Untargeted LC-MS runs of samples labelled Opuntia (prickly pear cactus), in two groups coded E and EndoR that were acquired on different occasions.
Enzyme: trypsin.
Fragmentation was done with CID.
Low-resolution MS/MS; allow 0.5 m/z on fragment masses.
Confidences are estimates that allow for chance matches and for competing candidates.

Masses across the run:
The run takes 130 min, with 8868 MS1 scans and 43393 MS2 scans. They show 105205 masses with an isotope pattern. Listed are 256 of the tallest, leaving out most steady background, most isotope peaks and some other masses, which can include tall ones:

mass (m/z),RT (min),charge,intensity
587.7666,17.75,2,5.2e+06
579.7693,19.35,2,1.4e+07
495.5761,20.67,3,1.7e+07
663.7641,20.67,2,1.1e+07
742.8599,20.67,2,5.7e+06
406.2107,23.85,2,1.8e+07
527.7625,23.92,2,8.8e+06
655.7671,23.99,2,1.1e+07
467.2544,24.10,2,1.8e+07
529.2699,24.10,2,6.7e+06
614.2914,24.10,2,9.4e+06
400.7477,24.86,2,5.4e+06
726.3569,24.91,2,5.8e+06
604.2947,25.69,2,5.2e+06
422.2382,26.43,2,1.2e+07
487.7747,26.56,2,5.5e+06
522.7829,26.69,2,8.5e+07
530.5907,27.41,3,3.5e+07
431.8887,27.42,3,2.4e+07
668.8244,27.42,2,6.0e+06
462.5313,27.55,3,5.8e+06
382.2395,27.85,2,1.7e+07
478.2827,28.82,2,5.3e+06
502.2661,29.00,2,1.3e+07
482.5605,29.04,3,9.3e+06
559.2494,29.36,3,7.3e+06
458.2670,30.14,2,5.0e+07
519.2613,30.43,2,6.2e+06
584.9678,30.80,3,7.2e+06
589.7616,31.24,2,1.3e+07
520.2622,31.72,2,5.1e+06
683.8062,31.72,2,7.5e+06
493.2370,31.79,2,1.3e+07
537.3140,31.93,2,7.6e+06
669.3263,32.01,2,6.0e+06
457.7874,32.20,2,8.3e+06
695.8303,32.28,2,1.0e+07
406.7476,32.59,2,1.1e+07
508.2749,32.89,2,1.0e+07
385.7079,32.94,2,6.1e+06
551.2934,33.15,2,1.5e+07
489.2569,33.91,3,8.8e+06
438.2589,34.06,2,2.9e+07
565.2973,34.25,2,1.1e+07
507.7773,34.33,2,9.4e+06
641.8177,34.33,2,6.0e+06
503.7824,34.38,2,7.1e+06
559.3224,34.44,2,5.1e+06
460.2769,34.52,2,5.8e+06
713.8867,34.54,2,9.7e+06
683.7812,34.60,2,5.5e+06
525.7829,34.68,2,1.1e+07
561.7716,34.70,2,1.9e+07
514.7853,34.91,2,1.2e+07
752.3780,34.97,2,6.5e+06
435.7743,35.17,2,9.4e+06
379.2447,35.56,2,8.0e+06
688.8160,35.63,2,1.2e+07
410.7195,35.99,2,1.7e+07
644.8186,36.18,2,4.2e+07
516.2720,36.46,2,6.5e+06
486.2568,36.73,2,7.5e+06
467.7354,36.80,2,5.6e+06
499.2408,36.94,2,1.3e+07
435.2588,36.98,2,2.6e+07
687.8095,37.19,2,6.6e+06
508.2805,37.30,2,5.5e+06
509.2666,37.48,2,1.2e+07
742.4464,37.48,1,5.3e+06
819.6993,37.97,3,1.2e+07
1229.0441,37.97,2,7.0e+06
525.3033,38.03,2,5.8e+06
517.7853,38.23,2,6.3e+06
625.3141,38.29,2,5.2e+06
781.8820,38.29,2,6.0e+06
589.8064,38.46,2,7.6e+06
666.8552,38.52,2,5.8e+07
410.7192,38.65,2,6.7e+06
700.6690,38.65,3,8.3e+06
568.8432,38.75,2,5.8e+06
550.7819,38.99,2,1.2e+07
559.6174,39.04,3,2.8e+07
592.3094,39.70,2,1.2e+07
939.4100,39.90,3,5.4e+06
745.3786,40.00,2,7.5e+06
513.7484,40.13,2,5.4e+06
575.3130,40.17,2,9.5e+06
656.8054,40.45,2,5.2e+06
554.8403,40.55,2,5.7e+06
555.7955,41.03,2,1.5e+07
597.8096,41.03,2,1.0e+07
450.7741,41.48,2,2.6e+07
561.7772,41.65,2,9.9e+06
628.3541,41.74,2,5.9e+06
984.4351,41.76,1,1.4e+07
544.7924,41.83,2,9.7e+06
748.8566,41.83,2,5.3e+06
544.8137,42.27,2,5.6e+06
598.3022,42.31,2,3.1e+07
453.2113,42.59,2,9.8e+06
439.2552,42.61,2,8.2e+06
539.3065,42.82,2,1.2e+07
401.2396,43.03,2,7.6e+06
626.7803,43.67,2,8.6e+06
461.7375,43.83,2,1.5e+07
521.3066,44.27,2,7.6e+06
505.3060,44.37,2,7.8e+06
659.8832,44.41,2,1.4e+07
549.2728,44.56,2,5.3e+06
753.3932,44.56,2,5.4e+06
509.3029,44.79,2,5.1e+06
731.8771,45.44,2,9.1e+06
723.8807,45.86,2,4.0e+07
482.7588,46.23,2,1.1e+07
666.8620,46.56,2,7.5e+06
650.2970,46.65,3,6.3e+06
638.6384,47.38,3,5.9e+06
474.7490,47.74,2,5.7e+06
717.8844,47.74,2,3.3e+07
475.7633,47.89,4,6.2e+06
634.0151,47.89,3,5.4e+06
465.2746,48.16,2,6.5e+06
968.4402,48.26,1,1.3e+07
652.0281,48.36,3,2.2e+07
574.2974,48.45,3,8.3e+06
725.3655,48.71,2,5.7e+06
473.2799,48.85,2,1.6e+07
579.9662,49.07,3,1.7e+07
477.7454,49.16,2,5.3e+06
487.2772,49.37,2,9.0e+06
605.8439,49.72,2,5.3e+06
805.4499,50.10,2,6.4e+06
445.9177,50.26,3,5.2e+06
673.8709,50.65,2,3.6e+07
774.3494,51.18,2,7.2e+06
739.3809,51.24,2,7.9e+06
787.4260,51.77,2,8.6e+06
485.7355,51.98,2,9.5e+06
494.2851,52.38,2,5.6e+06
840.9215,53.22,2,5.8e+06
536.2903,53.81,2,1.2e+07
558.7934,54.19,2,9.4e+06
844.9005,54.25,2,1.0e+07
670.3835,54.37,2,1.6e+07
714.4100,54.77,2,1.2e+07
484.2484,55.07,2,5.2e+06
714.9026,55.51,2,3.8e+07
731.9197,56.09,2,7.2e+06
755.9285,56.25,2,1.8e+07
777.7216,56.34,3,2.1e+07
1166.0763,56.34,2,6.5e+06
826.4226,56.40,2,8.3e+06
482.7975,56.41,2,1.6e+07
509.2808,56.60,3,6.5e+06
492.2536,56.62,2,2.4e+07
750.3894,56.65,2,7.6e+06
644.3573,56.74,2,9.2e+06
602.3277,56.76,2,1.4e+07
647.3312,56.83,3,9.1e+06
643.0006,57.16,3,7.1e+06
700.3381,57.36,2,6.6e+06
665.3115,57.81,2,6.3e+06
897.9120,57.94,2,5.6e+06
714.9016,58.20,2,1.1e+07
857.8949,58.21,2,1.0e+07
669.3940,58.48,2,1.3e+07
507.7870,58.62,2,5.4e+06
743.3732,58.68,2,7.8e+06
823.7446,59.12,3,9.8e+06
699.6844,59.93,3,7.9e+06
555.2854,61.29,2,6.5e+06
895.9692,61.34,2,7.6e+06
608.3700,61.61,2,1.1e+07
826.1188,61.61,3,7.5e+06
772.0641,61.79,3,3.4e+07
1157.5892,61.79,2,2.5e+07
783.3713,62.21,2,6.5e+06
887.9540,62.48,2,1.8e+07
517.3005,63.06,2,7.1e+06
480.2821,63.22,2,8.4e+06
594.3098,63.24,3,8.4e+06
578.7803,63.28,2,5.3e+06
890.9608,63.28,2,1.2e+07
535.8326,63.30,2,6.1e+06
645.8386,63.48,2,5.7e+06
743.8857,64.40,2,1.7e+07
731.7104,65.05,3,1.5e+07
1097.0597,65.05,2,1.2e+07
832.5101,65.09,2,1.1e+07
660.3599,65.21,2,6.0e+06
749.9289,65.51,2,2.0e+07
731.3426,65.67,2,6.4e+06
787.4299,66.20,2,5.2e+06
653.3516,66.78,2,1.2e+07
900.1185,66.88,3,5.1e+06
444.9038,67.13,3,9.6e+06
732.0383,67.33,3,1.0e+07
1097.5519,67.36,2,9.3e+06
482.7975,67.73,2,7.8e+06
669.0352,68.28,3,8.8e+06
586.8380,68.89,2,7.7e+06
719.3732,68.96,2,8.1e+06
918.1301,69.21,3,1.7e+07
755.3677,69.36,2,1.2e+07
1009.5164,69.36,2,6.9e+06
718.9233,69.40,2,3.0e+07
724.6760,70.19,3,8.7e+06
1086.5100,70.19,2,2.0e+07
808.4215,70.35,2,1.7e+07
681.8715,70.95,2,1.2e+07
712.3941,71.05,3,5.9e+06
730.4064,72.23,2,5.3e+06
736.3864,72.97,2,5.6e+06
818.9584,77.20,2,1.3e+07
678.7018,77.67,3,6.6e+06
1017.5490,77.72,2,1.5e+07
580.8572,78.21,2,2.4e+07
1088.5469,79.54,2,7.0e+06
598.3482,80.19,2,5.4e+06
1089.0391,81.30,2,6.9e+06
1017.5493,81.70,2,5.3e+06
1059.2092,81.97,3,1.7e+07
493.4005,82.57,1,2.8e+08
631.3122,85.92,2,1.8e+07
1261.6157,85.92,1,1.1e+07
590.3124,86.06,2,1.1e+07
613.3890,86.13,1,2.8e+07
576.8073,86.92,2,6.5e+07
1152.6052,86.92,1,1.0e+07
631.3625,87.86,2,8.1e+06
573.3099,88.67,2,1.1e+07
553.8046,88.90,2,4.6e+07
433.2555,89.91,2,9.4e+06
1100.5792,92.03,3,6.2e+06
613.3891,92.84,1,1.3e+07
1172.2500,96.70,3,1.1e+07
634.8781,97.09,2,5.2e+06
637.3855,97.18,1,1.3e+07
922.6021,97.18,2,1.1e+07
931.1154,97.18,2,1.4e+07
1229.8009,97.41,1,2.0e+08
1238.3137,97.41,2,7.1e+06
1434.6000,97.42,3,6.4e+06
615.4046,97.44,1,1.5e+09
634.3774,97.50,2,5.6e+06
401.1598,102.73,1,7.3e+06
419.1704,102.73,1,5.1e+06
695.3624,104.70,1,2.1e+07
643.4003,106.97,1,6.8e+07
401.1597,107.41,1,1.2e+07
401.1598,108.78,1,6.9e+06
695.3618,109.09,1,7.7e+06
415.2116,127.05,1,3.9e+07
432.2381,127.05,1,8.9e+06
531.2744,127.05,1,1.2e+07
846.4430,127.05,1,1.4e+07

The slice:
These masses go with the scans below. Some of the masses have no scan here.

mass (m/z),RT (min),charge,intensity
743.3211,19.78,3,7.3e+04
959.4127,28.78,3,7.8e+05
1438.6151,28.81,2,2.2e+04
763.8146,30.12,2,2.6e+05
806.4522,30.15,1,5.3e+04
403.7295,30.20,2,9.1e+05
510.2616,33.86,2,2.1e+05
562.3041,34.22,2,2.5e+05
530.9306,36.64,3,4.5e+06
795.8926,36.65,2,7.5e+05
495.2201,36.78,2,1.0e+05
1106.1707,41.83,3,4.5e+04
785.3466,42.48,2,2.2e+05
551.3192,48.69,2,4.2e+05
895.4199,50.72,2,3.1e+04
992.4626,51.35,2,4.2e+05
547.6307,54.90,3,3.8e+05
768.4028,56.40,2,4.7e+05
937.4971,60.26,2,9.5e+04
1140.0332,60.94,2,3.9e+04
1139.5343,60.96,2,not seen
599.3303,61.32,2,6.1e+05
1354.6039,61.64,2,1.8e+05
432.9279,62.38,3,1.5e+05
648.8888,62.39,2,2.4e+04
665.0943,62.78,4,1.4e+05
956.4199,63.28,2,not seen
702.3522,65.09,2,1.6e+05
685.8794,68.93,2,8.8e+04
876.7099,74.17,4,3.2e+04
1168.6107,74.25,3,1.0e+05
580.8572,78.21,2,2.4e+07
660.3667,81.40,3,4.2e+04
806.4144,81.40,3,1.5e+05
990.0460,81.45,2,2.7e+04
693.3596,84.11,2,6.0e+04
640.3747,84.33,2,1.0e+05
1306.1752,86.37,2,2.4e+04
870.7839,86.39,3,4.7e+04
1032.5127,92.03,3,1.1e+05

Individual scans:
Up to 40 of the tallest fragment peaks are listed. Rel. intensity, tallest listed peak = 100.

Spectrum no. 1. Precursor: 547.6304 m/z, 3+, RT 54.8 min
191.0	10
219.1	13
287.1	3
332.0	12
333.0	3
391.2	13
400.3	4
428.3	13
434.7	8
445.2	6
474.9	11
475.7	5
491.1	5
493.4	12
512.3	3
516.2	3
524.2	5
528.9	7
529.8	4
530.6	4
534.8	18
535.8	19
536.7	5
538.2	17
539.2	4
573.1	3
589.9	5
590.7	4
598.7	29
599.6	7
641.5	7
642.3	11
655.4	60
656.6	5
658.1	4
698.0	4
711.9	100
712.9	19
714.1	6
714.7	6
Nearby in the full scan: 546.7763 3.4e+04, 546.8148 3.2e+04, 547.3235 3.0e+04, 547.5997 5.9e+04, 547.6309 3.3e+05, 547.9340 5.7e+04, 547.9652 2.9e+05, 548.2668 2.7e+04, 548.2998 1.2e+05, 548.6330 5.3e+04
Fragment ions: y13^2 at 711.9; y12^2 at 655.4; y11^2 at 598.7; y10^2 at 534.8; b2 at 219.1; y7^2 at 391.2; b3 at 332.0; b6-H2O at 642.3; a2 at 191.0; y8^2 at 434.7; b4 at 445.2; b5 at 573.1
Best hit: AFLLQSLSSPVHDAR
Probability correct: 0.99

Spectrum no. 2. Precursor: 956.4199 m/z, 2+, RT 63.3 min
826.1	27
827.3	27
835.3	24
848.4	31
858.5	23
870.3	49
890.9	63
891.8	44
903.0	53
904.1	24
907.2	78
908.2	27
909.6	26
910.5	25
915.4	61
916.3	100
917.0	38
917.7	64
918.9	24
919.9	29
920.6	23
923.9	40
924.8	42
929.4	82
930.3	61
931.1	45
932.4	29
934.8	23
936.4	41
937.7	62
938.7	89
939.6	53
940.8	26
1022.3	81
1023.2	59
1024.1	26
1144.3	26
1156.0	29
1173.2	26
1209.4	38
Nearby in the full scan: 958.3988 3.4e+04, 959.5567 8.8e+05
Fragment ions: no assignments
Best hit: M[+15.9949]EEGEFYAIETFGSTGK
Probability correct: 0.45
Other candidates: other (confidence 0.55)

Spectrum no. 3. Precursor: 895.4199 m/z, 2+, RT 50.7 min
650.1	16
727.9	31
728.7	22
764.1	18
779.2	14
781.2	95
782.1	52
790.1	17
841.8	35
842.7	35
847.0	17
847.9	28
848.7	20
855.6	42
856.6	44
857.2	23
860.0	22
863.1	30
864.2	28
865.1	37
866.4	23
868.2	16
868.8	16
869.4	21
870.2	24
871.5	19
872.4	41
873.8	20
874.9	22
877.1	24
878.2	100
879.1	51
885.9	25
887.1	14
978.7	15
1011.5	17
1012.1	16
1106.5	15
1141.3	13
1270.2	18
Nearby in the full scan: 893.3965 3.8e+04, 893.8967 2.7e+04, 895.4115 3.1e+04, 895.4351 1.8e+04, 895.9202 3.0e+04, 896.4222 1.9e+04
Fragment ions: y8 at 865.1; y7 at 764.1; y6 at 650.1
Best hit: YAITAEEFTNEM[+15.9949]VGAK
Probability correct: 0.90

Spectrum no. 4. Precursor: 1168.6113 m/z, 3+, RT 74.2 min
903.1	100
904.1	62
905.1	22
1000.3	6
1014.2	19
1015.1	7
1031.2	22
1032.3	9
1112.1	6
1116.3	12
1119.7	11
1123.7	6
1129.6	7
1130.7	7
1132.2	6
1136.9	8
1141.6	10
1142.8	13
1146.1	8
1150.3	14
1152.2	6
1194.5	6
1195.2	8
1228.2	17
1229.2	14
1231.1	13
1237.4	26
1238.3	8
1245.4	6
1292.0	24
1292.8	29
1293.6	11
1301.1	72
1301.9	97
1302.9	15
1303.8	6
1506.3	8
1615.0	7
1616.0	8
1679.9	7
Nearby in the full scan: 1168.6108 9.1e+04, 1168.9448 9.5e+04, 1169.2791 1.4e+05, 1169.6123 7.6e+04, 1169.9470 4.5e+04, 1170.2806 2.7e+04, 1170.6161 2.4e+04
Fragment ions: y9 at 903.1; y25^2 at 1301.9; b25^2 at 1301.1; y9+i at 904.1; b24^2 at 1237.4; b25-H2O^2 at 1292.0; y10 at 1031.2; y10-NH3 at 1014.2; b24-H2O^2 at 1228.2; b11 at 1116.3; y10+i at 1032.3; y14 at 1506.3; y22^2 at 1146.1; b22^2 or y22-H2O^2 at 1136.9; y10-NH3+i at 1015.1; b31^2 at 1615.0; y23^2 at 1194.5
Best hit: GTITLSVTQSKPETGEVIGVFQSLQPSDTDLGAK
Probability correct: 0.90

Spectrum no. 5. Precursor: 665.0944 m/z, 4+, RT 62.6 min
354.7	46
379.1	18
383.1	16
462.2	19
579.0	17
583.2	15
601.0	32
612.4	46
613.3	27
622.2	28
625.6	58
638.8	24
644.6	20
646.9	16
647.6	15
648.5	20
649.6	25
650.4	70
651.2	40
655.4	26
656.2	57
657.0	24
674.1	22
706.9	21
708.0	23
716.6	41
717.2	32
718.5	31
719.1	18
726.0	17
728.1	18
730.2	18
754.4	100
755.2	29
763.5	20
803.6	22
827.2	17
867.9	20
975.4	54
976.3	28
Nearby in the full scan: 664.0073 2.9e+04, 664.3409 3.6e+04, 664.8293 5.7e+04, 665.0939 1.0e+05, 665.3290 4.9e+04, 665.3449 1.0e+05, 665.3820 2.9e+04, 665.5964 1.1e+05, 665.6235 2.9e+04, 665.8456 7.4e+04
Fragment ions: b18^2 at 975.4; y6^2 at 354.7; b14^2 at 803.6; b20^3 at 706.9; b15^2 at 867.9; y9^2 at 462.2
Best hit: IKEDPSLKPILEEIETGGPAAM[+15.9949]M[+15.9949]R
Probability correct: 0.90

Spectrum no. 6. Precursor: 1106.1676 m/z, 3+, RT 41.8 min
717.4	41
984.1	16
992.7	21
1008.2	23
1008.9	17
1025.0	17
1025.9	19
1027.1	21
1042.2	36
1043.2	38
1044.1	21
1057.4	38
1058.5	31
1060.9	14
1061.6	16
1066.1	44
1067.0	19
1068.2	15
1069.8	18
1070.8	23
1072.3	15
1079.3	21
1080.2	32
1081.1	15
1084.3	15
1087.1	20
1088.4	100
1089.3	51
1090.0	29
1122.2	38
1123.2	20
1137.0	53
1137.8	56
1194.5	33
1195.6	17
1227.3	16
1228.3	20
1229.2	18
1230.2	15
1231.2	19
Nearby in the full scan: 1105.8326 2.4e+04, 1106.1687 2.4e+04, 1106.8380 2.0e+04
Fragment ions: y21^2 at 1137.8; y13^2 at 717.4; y22^2 at 1194.5; y19^2 at 1025.0
Best hit: QAEAAESQLNPQADDENAPQVN[+0.9840]SSVETETNK selected as M+1
Probability correct: 0.15
Other candidates: QAEAAESQLNPQADDENAPQVNSSVETETN[+0.9840]K selected as M+1 (confidence 0.10); other (confidence 0.75)

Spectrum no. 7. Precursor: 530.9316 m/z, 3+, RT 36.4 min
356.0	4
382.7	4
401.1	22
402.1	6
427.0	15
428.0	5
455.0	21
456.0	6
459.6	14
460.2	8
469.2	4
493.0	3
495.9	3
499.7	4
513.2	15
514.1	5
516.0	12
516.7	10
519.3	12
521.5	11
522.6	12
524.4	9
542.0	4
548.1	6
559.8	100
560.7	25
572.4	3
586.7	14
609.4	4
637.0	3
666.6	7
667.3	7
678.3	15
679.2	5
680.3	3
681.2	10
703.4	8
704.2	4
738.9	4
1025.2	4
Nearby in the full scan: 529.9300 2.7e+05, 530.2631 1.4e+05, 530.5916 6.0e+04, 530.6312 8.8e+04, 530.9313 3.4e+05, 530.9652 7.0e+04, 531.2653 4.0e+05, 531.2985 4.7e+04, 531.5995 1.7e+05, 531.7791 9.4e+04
Fragment ions: y10^2 at 559.8; y3 at 401.1; b4-H2O at 455.0; b10-H2O^2 at 513.2; b11-H2O^2 at 586.7; y8^2 at 459.6; y9^2 at 516.0; b10^2 at 522.6; y12^2 at 666.6; y4 at 548.1; b4-H2O+i at 456.0; y3+i at 402.1; y11^2 at 609.4; b3-H2O at 356.0; b5-H2O at 542.0
Best hit: EEDVSLGANKFPER
Probability correct: 0.90

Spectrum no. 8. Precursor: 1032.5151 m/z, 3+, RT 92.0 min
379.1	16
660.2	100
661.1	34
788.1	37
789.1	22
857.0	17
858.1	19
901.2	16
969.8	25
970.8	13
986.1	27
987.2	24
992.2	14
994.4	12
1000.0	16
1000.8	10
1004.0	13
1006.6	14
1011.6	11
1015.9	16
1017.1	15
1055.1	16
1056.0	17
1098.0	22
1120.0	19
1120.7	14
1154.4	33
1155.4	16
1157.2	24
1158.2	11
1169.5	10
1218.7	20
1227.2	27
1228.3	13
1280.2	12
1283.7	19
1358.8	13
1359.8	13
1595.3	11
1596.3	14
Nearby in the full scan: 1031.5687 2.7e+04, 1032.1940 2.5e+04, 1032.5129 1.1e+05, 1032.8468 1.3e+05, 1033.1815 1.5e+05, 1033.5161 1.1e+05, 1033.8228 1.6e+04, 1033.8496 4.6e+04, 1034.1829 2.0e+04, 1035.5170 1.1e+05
Fragment ions: y6 at 660.2; y7 at 788.1; y6+i at 661.1; b21^2 at 1154.4; y10 or y22^2 at 1227.2; b9 at 986.1; y17^2 at 969.8; b11 at 1157.2; y7+i at 789.1; b20^2 at 1098.0; y20^2 at 1120.0; y23^2 at 1283.7; b8 at 857.0; y8 at 901.2; y3 at 379.1; y19^2 at 1055.1; b25^2 at 1358.8; b11+i at 1158.2; y21^2 at 1169.5
Best hit: DSDLVLDVEGNPLEVGSEYYIQPAIGFR
Probability correct: 0.90

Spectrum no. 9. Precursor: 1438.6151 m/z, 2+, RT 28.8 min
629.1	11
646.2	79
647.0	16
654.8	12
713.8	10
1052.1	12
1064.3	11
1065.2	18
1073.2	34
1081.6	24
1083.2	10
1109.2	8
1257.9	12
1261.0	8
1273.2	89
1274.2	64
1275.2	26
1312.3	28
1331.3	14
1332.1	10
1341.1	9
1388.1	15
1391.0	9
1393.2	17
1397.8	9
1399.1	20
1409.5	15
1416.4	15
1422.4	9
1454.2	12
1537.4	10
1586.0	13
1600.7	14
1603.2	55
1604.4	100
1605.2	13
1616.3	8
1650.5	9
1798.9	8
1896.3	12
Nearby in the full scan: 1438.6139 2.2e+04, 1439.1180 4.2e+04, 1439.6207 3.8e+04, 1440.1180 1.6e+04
Fragment ions: b11 at 1273.2; y6 at 646.2; b11+i at 1274.2; y15 at 1603.2; y20^2 at 1073.2; y6+i at 647.0; y24^2 at 1331.3; y10 at 1052.1; y6-NH3 at 629.1; y20-H2O^2 at 1064.3; a13 at 1537.4; b6-NH3 at 713.8; y14-H2O at 1422.4; y11 at 1109.2
Best hit: SQEEQERPSSDYETTGAGYDSAQGQR
Probability correct: 0.60
Other candidates: other (confidence 0.40)

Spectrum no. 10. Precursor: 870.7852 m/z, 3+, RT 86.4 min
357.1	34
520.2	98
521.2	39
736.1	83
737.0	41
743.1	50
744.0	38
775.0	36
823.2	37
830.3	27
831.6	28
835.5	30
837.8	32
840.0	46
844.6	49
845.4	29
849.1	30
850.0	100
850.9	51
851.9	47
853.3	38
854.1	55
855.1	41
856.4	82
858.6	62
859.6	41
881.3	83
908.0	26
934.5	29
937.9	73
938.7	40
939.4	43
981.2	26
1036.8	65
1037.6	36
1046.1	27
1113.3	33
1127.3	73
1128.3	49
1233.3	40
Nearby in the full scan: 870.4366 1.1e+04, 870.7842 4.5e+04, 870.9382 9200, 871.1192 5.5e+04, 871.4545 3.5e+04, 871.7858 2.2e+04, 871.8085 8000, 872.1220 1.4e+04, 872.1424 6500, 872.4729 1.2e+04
Fragment ions: y4 at 520.2; y6 at 736.1; b16^2 at 881.3; b20^2 at 1127.3; b17^2 at 937.9; b7 at 743.1; b8 at 840.0; y6+i at 737.0; b11 at 1233.3; y4+i at 521.2; y3 at 357.1; y7 at 849.1; y16^2 at 934.5; b15^2 at 831.6; b19^2 at 1046.1; b18^2 at 981.2
Best hit: LIDQSGEPFFVLNSDVISEYPLK
Probability correct: 0.90

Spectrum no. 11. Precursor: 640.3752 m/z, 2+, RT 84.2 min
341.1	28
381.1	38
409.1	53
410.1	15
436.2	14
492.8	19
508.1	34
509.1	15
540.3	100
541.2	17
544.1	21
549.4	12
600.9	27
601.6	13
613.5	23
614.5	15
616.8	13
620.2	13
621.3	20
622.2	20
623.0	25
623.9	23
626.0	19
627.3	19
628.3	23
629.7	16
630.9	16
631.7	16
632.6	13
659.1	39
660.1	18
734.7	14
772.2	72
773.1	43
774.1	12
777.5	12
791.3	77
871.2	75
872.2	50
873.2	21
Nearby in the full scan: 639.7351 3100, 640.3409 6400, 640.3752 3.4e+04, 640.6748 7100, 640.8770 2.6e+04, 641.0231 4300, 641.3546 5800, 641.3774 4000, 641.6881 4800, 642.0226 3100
Fragment ions: y7 at 871.2; y6 at 772.2; b4 at 409.1; y7+i at 872.2; y6+i at 773.1; y5 at 659.1; a4 at 381.1; b5 at 508.1; y4 at 544.1; b6 at 621.3; y8^2 at 492.8; y5+i at 660.1; b5+i at 509.1; b4+i at 410.1; y7^2 at 436.2; y9^2 at 549.4
Best hit: [-17.0265]-QALIVLDHFLK
Probability correct: 0.99

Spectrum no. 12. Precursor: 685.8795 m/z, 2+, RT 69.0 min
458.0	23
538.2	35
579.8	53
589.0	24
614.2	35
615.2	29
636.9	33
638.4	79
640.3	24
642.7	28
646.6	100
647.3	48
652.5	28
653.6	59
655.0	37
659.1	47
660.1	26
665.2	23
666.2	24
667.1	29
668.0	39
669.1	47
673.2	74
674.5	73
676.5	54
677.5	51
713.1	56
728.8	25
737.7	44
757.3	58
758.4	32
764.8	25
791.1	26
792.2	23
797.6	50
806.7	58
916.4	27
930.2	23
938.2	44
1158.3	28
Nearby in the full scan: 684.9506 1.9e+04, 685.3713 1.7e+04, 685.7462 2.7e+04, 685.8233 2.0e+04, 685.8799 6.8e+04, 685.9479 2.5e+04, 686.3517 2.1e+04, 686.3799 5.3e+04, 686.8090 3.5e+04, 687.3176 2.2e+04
Fragment ions: y10^2 at 579.8; y8 at 938.2
Best hit: VLGYFSM[+15.9949]VGLLR
Probability correct: 0.90

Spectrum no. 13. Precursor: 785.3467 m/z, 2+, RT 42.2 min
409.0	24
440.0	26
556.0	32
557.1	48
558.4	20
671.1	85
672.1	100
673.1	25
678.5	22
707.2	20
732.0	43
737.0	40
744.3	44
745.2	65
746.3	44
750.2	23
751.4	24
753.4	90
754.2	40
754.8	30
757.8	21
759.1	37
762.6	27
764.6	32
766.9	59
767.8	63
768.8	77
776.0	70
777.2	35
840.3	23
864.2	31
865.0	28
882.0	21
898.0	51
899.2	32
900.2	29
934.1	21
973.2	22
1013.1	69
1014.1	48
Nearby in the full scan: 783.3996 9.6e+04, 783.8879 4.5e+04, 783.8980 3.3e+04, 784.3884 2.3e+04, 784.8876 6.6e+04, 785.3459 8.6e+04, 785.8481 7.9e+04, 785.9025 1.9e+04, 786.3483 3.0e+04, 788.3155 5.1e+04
Fragment ions: b7 at 672.1; y5 at 671.1; precursor-H2O^2 at 776.0; y8 at 1013.1; b6 at 557.1; y8+i at 1014.1; y4 at 556.0; b5-H2O at 440.0; b7+i at 673.1; y3 at 409.0; y12^2 at 707.2
Best hit: VGADDVDNIDM[+15.9949]AYR
Probability correct: 0.90

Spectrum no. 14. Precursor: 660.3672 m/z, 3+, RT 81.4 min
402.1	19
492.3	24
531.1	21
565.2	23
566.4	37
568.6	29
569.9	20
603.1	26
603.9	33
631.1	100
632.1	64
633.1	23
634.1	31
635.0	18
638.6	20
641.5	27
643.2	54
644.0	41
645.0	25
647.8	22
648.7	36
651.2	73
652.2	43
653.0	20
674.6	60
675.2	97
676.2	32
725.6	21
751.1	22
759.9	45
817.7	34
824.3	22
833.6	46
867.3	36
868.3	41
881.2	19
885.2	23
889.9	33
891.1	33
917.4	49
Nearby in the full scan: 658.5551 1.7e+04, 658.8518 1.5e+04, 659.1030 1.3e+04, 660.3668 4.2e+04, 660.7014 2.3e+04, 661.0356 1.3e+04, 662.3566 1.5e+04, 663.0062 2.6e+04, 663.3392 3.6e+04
Fragment ions: y6 or b6 at 631.1; y13^2 or b13^2 at 675.2; b18^2 at 917.4; y16^2 at 833.6; y15^2 at 759.9; b17^2 at 867.3; b16^2 at 817.7; y17^2 at 889.9; y15-H2O^2 at 751.1; b14^2 at 725.6; y17-H2O^2 at 881.2; y4 at 402.1
Best hit: AELFGIPGVTYSLTQGVVK
Probability correct: 0.90

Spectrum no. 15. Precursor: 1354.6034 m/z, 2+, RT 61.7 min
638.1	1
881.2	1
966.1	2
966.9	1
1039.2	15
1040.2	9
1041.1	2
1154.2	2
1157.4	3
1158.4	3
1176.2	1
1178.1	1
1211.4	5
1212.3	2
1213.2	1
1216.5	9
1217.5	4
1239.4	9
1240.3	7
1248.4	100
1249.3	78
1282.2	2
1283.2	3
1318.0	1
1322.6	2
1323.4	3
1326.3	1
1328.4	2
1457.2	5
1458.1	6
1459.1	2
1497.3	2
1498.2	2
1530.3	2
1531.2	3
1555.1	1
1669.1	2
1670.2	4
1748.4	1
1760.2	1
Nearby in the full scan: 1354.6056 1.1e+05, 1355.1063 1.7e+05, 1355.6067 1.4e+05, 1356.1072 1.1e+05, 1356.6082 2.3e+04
Fragment ions: y25^2 at 1248.4; y11 at 1039.2; y11+i at 1040.2; y25-H2O^2 at 1239.4; y13 at 1211.4; y16 at 1530.3; y12 at 1154.2; y13+i at 1212.3; y6 at 638.1; y9 at 881.2
Best hit: VIPGFM[+15.9949]C[+57.0215]QGGDFTAGN[+0.9840]GTGGESIYGAK
Probability correct: 0.60
Other candidates: VIP[+15.9949]GFMC[+57.0215]QGGDFTAGN[+0.9840]GTGGESIYGAK (confidence 0.25); other (confidence 0.15)
Too few site-determining ions to place the modification firmly.

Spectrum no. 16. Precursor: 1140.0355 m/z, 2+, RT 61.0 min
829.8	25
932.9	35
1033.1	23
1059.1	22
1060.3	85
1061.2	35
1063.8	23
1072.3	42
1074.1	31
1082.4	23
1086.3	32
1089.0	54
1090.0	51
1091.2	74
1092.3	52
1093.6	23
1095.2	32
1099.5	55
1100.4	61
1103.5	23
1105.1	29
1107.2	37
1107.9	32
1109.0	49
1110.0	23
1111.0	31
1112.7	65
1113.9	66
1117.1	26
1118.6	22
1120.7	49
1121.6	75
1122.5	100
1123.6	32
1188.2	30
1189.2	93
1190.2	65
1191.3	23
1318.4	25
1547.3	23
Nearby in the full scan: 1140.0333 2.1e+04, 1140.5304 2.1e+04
Fragment ions: y11 at 1189.2; y11+i at 1190.2; b9 at 1089.0; y10 at 1092.3; y15-H2O^2 at 829.8; y12 at 1318.4; y14 at 1547.3; y18^2 at 1033.1
Best hit: VNQM[+15.9949]IEDNEPFEGEALLDAK selected as M+1
Probability correct: 0.55
Other candidates: other (confidence 0.45)

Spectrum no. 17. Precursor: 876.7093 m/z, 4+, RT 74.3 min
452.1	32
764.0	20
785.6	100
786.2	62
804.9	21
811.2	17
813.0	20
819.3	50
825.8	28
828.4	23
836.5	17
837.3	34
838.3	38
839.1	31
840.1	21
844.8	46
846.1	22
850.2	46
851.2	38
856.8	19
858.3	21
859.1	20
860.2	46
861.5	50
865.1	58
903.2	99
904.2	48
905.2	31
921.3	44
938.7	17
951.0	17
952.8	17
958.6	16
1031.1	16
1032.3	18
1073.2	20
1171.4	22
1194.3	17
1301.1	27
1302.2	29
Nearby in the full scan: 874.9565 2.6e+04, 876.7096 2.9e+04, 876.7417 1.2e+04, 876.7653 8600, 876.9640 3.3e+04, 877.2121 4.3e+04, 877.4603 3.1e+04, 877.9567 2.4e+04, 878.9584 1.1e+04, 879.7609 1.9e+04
Same neutral mass as scan 4, in a different charge state and at about the same time. The peaks in common include scan 4's b25^2, y9 and y25^2.
Fragment ions: y9 at 903.2; b17^2 at 865.1; y9+i at 904.2; b18^2 at 921.3; y9^2 at 452.1; y25^2 at 1302.2; b25^2 at 1301.1; b21^2 at 1073.2; y20^2 at 1031.1
Best hit: GTITLSVTQSKPETGEVIGVFQSLQPSDTDLGAK
Probability correct: 0.60
Other candidates: other (confidence 0.40)

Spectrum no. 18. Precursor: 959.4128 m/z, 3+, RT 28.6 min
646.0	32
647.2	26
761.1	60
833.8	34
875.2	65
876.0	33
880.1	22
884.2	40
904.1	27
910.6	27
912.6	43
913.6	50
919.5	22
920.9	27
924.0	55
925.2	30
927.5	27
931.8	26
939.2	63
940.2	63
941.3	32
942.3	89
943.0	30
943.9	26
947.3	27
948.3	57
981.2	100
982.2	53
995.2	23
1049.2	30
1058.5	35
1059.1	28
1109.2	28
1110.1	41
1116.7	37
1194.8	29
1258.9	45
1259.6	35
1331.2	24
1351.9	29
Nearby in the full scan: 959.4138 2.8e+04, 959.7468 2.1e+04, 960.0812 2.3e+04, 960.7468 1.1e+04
Fragment ions: y9 at 981.2; y7 at 761.1; b17^2 at 948.3; y8 at 924.0; y9+i at 982.2; b23^2 at 1258.9; b16^2 at 912.6; b15^2 at 884.2; b19^2 at 1058.5; b14^2 at 833.8; y6 at 646.0; y8+i at 925.2; b22^2 at 1194.8; b25^2 at 1351.9; y11 at 1109.2; b16-NH3^2 or b16-H2O^2 at 904.1; y18^2 at 947.3; y24^2 at 1331.2; y19^2 at 995.2
Best hit: SQEEQERPSSDYETTGAGYDSAQGQR
Probability correct: 0.99

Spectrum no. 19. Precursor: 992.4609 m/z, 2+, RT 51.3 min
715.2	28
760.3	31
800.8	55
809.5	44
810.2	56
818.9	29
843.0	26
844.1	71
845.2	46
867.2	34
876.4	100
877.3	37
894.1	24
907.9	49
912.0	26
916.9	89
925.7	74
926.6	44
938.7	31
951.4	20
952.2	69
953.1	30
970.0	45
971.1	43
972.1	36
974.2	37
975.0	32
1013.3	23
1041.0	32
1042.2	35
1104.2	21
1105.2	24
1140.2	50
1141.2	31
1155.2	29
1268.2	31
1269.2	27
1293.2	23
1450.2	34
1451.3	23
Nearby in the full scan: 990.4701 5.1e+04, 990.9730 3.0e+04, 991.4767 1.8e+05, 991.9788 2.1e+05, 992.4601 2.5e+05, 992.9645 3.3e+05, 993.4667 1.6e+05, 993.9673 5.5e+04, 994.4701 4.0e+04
Fragment ions: b16^2 at 876.4; b7 at 844.1; y11 at 1140.2; b7+i at 845.2; y11+i at 1141.2; b15^2 at 818.9; b6 at 715.2; y16^2 at 843.0; b9 at 1104.2
Best hit: WLATDKEPYSTSASVDVD
Probability correct: 0.70
Other candidates: other (confidence 0.30)

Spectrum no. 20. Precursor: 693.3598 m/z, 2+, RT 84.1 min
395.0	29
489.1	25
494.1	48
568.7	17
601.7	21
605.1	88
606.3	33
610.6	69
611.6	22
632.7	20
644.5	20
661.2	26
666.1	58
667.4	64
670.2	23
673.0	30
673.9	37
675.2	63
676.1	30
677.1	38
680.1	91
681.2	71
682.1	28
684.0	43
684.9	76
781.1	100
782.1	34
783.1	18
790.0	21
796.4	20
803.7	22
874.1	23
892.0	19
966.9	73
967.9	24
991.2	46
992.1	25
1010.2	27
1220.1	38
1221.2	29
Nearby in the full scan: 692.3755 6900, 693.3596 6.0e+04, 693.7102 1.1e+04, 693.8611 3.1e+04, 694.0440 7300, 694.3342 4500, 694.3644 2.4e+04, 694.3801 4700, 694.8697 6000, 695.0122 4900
Fragment ions: y7 at 781.1; y6 at 680.1; b6 at 605.1; y5 at 494.1; b9 at 991.2; precursor-H2O^2 at 684.0; y7+i at 782.1; b6+i at 606.3; y4 at 395.0; y10 at 1010.2; b9+i at 992.1; b8-H2O at 874.1
Best hit: YVLTGATWVTGAF
Probability correct: 0.99

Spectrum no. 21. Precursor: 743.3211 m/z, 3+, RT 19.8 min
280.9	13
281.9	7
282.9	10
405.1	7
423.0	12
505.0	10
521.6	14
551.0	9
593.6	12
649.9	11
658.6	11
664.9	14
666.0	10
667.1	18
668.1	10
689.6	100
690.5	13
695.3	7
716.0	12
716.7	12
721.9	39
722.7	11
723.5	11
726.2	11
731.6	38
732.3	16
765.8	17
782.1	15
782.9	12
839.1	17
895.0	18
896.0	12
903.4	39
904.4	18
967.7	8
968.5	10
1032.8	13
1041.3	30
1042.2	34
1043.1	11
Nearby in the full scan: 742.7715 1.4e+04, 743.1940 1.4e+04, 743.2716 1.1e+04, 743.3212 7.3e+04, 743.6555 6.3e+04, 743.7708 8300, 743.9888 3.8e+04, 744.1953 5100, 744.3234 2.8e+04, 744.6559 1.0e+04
Fragment ions: b16^2 at 903.4; b13^2 at 731.6; y8 at 1042.2; b18^2 or y18-H2O^2 at 1041.3; y7 at 895.0; b12^2 at 667.1; b15^2 at 839.1; y6 at 765.8; b14^2 at 782.1; y5 at 664.9; y8^2 at 521.6; b11^2 at 593.6; y3 at 423.0; y7+i at 896.0; y8+i at 1043.1; y4 at 551.0; b17^2 at 967.7; y3-H2O at 405.1
Best hit: KGQEGNNSEELM[+15.9949]ETNQEM[+15.9949]K
Probability correct: 0.90

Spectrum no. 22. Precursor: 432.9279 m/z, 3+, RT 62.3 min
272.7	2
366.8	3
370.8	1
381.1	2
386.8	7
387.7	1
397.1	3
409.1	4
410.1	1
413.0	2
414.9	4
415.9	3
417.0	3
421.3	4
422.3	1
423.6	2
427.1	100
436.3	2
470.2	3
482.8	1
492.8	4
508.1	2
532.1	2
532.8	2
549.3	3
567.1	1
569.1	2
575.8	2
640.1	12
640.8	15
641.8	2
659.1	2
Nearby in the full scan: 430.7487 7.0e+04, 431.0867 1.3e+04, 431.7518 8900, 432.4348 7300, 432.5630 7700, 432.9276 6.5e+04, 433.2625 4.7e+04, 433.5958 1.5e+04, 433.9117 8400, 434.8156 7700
Against scan 11, this peptide measures about 17.03 Da heavier. The peaks in common include that scan's y7^2, y8^2 and y9^2.
Fragment ions: precursor-H2O^3 at 427.1; y6^2 at 386.8; y8^2 at 492.8; y9^2 at 549.3; y7^2 at 436.3
Best hit: QALIVLDHFLK
Probability correct: 0.99

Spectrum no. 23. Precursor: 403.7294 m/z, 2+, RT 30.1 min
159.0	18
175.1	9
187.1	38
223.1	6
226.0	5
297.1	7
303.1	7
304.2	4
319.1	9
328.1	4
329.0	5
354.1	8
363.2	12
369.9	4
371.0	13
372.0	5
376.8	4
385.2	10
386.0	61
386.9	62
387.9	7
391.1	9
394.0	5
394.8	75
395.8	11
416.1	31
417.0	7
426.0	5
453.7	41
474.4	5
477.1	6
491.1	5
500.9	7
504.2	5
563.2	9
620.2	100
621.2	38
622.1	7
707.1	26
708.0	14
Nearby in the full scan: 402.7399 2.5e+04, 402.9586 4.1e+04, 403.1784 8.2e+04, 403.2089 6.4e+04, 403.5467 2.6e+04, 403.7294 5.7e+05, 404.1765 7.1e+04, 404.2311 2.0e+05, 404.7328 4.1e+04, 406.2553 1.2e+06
Fragment ions: y5 at 620.2; precursor-H2O^2 at 394.8; y5+i at 621.2; b2 at 187.1; y3 at 416.1; a2 at 159.0; a4 at 363.2; y1 at 175.1; b4 at 391.1; y4 at 563.2; y6^2 at 354.1; y2 at 303.1; y3+i at 417.0; b3-H2O at 226.0; b5 at 504.2
Best hit: VSGFLQR
Probability correct: 0.95

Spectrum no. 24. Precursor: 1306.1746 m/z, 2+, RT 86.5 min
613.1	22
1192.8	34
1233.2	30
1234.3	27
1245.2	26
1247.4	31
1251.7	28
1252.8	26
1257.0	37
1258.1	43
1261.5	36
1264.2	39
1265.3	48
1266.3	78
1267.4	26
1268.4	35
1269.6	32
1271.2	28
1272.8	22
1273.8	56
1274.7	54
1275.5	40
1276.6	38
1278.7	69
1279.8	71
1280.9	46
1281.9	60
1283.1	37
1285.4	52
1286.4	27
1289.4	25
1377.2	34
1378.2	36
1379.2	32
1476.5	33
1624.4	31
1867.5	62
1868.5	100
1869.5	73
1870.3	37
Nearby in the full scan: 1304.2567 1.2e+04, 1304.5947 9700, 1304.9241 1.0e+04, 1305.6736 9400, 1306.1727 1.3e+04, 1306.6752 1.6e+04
Fragment ions: y11 at 1264.2; y12+i at 1378.2; y12 at 1377.2; y21^2 at 1192.8; y13 at 1476.5; b11 at 1233.2; b11+i at 1234.3
Best hit: LIDQSGEPFFVLNSDVISEYPLK selected as M+1
Probability correct: 0.55
Other candidates: TC[+57.0215]SASGVGLALSAVAMAYSALVEARR (confidence 0.10); other (confidence 0.35)
Different peptides fit this precursor.

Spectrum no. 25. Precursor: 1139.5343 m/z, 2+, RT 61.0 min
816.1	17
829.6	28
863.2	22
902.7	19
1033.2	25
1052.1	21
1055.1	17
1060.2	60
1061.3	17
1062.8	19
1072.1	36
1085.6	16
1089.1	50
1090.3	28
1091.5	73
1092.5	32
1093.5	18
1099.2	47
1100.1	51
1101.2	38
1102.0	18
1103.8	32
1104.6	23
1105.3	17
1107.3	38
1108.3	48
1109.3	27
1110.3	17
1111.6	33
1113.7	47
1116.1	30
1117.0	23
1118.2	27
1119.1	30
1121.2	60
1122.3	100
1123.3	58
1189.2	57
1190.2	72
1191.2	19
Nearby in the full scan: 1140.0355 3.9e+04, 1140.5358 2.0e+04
Fragment ions: y11 at 1189.2; b9 at 1089.1; b9+i at 1090.3; y8 at 816.1
Best hit: VNQM[+15.9949]IEDNEPFEGEALLDAK
Probability correct: 0.90

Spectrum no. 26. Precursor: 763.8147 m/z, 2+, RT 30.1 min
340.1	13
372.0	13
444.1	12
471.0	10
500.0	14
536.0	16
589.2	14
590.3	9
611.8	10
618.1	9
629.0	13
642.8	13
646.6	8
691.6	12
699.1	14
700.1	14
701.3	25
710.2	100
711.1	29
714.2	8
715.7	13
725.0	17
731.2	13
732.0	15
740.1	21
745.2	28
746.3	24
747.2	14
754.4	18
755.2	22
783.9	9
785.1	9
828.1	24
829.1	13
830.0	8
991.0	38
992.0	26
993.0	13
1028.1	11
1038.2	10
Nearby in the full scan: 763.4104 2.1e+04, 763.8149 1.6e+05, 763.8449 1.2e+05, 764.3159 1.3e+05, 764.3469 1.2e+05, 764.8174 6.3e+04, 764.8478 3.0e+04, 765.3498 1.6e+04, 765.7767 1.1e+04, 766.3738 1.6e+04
Fragment ions: y8 at 991.0; y8+i at 992.0; y7 at 828.1; y6-NH3 at 740.1; b5 at 536.0; y4 at 500.0; b6 at 699.1; y3 at 340.1; y5 at 629.0; y7+i at 829.1; y11^2 at 646.6
Best hit: YASDVYAQEC[+57.0215]PSH
Probability correct: 0.99

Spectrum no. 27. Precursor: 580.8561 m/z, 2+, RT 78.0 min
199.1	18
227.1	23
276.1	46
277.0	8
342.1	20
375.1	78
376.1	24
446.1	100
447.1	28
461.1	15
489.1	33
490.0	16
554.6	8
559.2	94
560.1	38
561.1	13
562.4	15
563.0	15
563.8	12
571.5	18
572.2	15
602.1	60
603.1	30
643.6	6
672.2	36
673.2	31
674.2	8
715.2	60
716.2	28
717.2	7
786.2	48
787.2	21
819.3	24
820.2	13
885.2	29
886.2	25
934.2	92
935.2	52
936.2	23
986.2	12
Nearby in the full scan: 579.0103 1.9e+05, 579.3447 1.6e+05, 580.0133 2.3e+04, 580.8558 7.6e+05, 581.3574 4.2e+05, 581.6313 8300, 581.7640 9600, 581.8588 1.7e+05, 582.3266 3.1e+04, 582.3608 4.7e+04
Fragment ions: y4 at 446.1; y5 at 559.2; y8 at 934.2; y3 at 375.1; b6 at 715.2; b5 at 602.1; y8+i at 935.2; b7 at 786.2; y2 at 276.1; y5+i at 560.1; y6 at 672.2; b4 at 489.1; b5+i at 603.1; b6+i at 716.2; y4+i at 447.1; y7 at 819.3; y3+i at 376.1; b2 at 227.1; b7+i at 787.2; b3 at 342.1; precursor-H2O^2 at 571.5; a2 at 199.1; a4 at 461.1; y7+i at 820.2
Best hit: ILDFLIAVTR
Probability correct: 0.99

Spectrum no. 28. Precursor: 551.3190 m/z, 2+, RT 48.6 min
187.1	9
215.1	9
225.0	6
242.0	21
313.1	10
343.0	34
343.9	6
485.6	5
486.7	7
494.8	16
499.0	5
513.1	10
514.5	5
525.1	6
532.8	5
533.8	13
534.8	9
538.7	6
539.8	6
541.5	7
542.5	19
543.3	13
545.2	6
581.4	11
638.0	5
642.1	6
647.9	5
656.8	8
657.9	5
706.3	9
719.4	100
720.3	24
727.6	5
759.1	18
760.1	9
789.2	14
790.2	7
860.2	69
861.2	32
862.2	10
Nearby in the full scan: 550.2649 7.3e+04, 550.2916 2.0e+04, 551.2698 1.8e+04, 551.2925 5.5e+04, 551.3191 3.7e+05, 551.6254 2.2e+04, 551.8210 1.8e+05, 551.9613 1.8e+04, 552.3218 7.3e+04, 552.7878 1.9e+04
Fragment ions: y8 at 860.2; y3 at 343.0; y8+i at 861.2; b2 at 242.0; precursor-H2O^2 at 542.5; b7 at 759.1; y9^2 at 494.8; y7 at 789.2; y5 at 513.1; b3 at 313.1; b7+i at 760.1; y7+i at 790.2; y6 at 642.1; b2-NH3 at 225.0
Best hit: IQAFEGIPVK
Probability correct: 0.99

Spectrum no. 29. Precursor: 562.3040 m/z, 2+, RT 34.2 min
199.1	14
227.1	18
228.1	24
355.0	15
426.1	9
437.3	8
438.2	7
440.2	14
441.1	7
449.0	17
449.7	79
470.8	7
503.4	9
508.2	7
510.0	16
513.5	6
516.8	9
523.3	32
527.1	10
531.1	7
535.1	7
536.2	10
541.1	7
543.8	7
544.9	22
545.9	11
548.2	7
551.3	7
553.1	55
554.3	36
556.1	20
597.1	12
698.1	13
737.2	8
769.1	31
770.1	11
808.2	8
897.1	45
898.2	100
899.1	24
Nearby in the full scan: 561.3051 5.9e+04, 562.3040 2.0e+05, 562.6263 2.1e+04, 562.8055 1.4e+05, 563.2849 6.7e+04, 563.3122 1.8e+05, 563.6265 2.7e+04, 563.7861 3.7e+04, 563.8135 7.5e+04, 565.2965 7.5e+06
Fragment ions: precursor-H2O^2 at 553.1; y8 at 897.1; y7 at 769.1; b2 at 227.1; y8^2 at 449.0; y4 at 510.0; b3 at 355.0; a2 at 199.1; y8-H2O^2 at 440.2; y6 at 698.1; y5 at 597.1; y7+i at 770.1; b5 at 527.1; b4 at 426.1
Best hit: IIQATSFESK
Probability correct: 0.99

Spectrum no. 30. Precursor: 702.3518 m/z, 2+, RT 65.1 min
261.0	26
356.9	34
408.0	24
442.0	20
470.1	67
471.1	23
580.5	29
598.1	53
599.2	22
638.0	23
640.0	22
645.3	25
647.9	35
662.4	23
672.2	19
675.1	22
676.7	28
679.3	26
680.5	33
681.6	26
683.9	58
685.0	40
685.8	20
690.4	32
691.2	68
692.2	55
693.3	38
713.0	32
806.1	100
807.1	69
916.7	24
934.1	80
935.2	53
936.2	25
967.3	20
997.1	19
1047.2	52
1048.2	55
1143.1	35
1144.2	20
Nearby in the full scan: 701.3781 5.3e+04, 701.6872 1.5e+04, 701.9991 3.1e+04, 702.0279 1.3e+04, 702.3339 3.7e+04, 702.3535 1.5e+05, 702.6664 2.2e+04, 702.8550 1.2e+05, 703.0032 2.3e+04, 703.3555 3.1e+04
Fragment ions: y6 at 806.1; y7 at 934.1; y5 at 691.2; b5 at 470.1; b6 at 598.1; y7+i at 935.2; y8 at 1047.2; b10 at 1143.1; b4 at 356.9; b7 at 713.0; y9^2 at 580.5; y2 at 261.0; y3 at 408.0; b5+i at 471.1; y10^2 at 638.0; b6+i at 599.2; b10+i at 1144.2; a5 at 442.0
Best hit: GADILQDPWFNK
Probability correct: 0.99

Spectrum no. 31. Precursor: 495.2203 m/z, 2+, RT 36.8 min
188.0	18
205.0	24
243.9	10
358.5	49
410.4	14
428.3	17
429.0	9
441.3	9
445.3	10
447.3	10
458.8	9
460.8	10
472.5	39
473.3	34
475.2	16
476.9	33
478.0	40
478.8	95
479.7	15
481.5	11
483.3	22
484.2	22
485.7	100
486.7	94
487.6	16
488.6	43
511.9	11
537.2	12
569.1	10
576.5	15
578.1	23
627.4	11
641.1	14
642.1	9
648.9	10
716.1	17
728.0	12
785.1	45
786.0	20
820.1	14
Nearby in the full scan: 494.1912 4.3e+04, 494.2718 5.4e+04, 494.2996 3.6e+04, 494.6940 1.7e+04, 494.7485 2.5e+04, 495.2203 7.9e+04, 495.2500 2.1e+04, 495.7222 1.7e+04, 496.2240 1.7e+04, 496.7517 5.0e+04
Fragment ions: no assignments
Best hit: no peptide assigned

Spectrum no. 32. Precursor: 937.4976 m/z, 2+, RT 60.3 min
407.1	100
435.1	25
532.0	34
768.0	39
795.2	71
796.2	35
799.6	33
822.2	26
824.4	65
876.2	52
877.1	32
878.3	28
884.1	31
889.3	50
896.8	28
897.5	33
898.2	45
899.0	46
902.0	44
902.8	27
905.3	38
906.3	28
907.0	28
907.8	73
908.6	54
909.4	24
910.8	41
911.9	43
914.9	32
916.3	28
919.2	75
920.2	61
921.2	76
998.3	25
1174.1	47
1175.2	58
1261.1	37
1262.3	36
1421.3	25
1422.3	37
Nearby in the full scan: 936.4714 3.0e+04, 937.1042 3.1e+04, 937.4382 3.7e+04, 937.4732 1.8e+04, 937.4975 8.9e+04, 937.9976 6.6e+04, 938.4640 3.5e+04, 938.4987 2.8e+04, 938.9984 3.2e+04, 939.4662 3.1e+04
Fragment ions: y15^2 at 824.4; y14^2 at 768.0; y3 at 435.1; b9 at 998.3
Best hit: LLILC[+57.0215]SPSNPTGSVYPR
Probability correct: 0.90

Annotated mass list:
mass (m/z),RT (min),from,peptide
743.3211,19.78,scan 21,KGQEGNNSEELM[+15.9949]ETNQEM[+15.9949]K
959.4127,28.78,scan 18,SQEEQERPSSDYETTGAGYDSAQGQR
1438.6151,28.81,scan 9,SQEEQERPSSDYETTGAGYDSAQGQR (uncertain)
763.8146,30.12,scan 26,YASDVYAQEC[+57.0215]PSH
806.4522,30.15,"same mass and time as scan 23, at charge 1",VSGFLQR
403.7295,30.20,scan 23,VSGFLQR
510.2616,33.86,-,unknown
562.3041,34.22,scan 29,IIQATSFESK
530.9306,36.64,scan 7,EEDVSLGANKFPER
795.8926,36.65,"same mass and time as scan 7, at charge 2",EEDVSLGANKFPER
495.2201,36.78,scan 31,unknown
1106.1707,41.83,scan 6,QAEAAESQLNPQADDENAPQVN[+0.9840]SSVETETNK selected as M+1 (only a guess)
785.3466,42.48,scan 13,VGADDVDNIDM[+15.9949]AYR
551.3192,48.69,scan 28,IQAFEGIPVK
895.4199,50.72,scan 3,YAITAEEFTNEM[+15.9949]VGAK
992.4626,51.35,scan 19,WLATDKEPYSTSASVDVD (uncertain)
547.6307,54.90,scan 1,AFLLQSLSSPVHDAR
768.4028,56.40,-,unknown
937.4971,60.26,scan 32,LLILC[+57.0215]SPSNPTGSVYPR
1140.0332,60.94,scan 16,VNQM[+15.9949]IEDNEPFEGEALLDAK selected as M+1 (uncertain)
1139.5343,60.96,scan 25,VNQM[+15.9949]IEDNEPFEGEALLDAK
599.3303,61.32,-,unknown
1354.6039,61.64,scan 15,VIPGFM[+15.9949]C[+57.0215]QGGDFTAGN[+0.9840]GTGGESIYGAK (site uncertain)
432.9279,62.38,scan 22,QALIVLDHFLK
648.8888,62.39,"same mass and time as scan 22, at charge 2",QALIVLDHFLK
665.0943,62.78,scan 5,IKEDPSLKPILEEIETGGPAAM[+15.9949]M[+15.9949]R
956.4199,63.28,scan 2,M[+15.9949]EEGEFYAIETFGSTGK (only a guess)
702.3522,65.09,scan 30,GADILQDPWFNK
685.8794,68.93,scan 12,VLGYFSM[+15.9949]VGLLR
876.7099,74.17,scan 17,GTITLSVTQSKPETGEVIGVFQSLQPSDTDLGAK (uncertain)
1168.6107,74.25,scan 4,GTITLSVTQSKPETGEVIGVFQSLQPSDTDLGAK
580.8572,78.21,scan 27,ILDFLIAVTR
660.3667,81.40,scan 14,AELFGIPGVTYSLTQGVVK
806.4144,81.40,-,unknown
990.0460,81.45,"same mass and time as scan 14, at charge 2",AELFGIPGVTYSLTQGVVK
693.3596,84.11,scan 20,YVLTGATWVTGAF
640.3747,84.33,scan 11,[-17.0265]-QALIVLDHFLK
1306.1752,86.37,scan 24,LIDQSGEPFFVLNSDVISEYPLK selected as M+1 (uncertain)
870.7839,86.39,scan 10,LIDQSGEPFFVLNSDVISEYPLK
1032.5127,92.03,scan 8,DSDLVLDVEGNPLEVGSEYYIQPAIGFR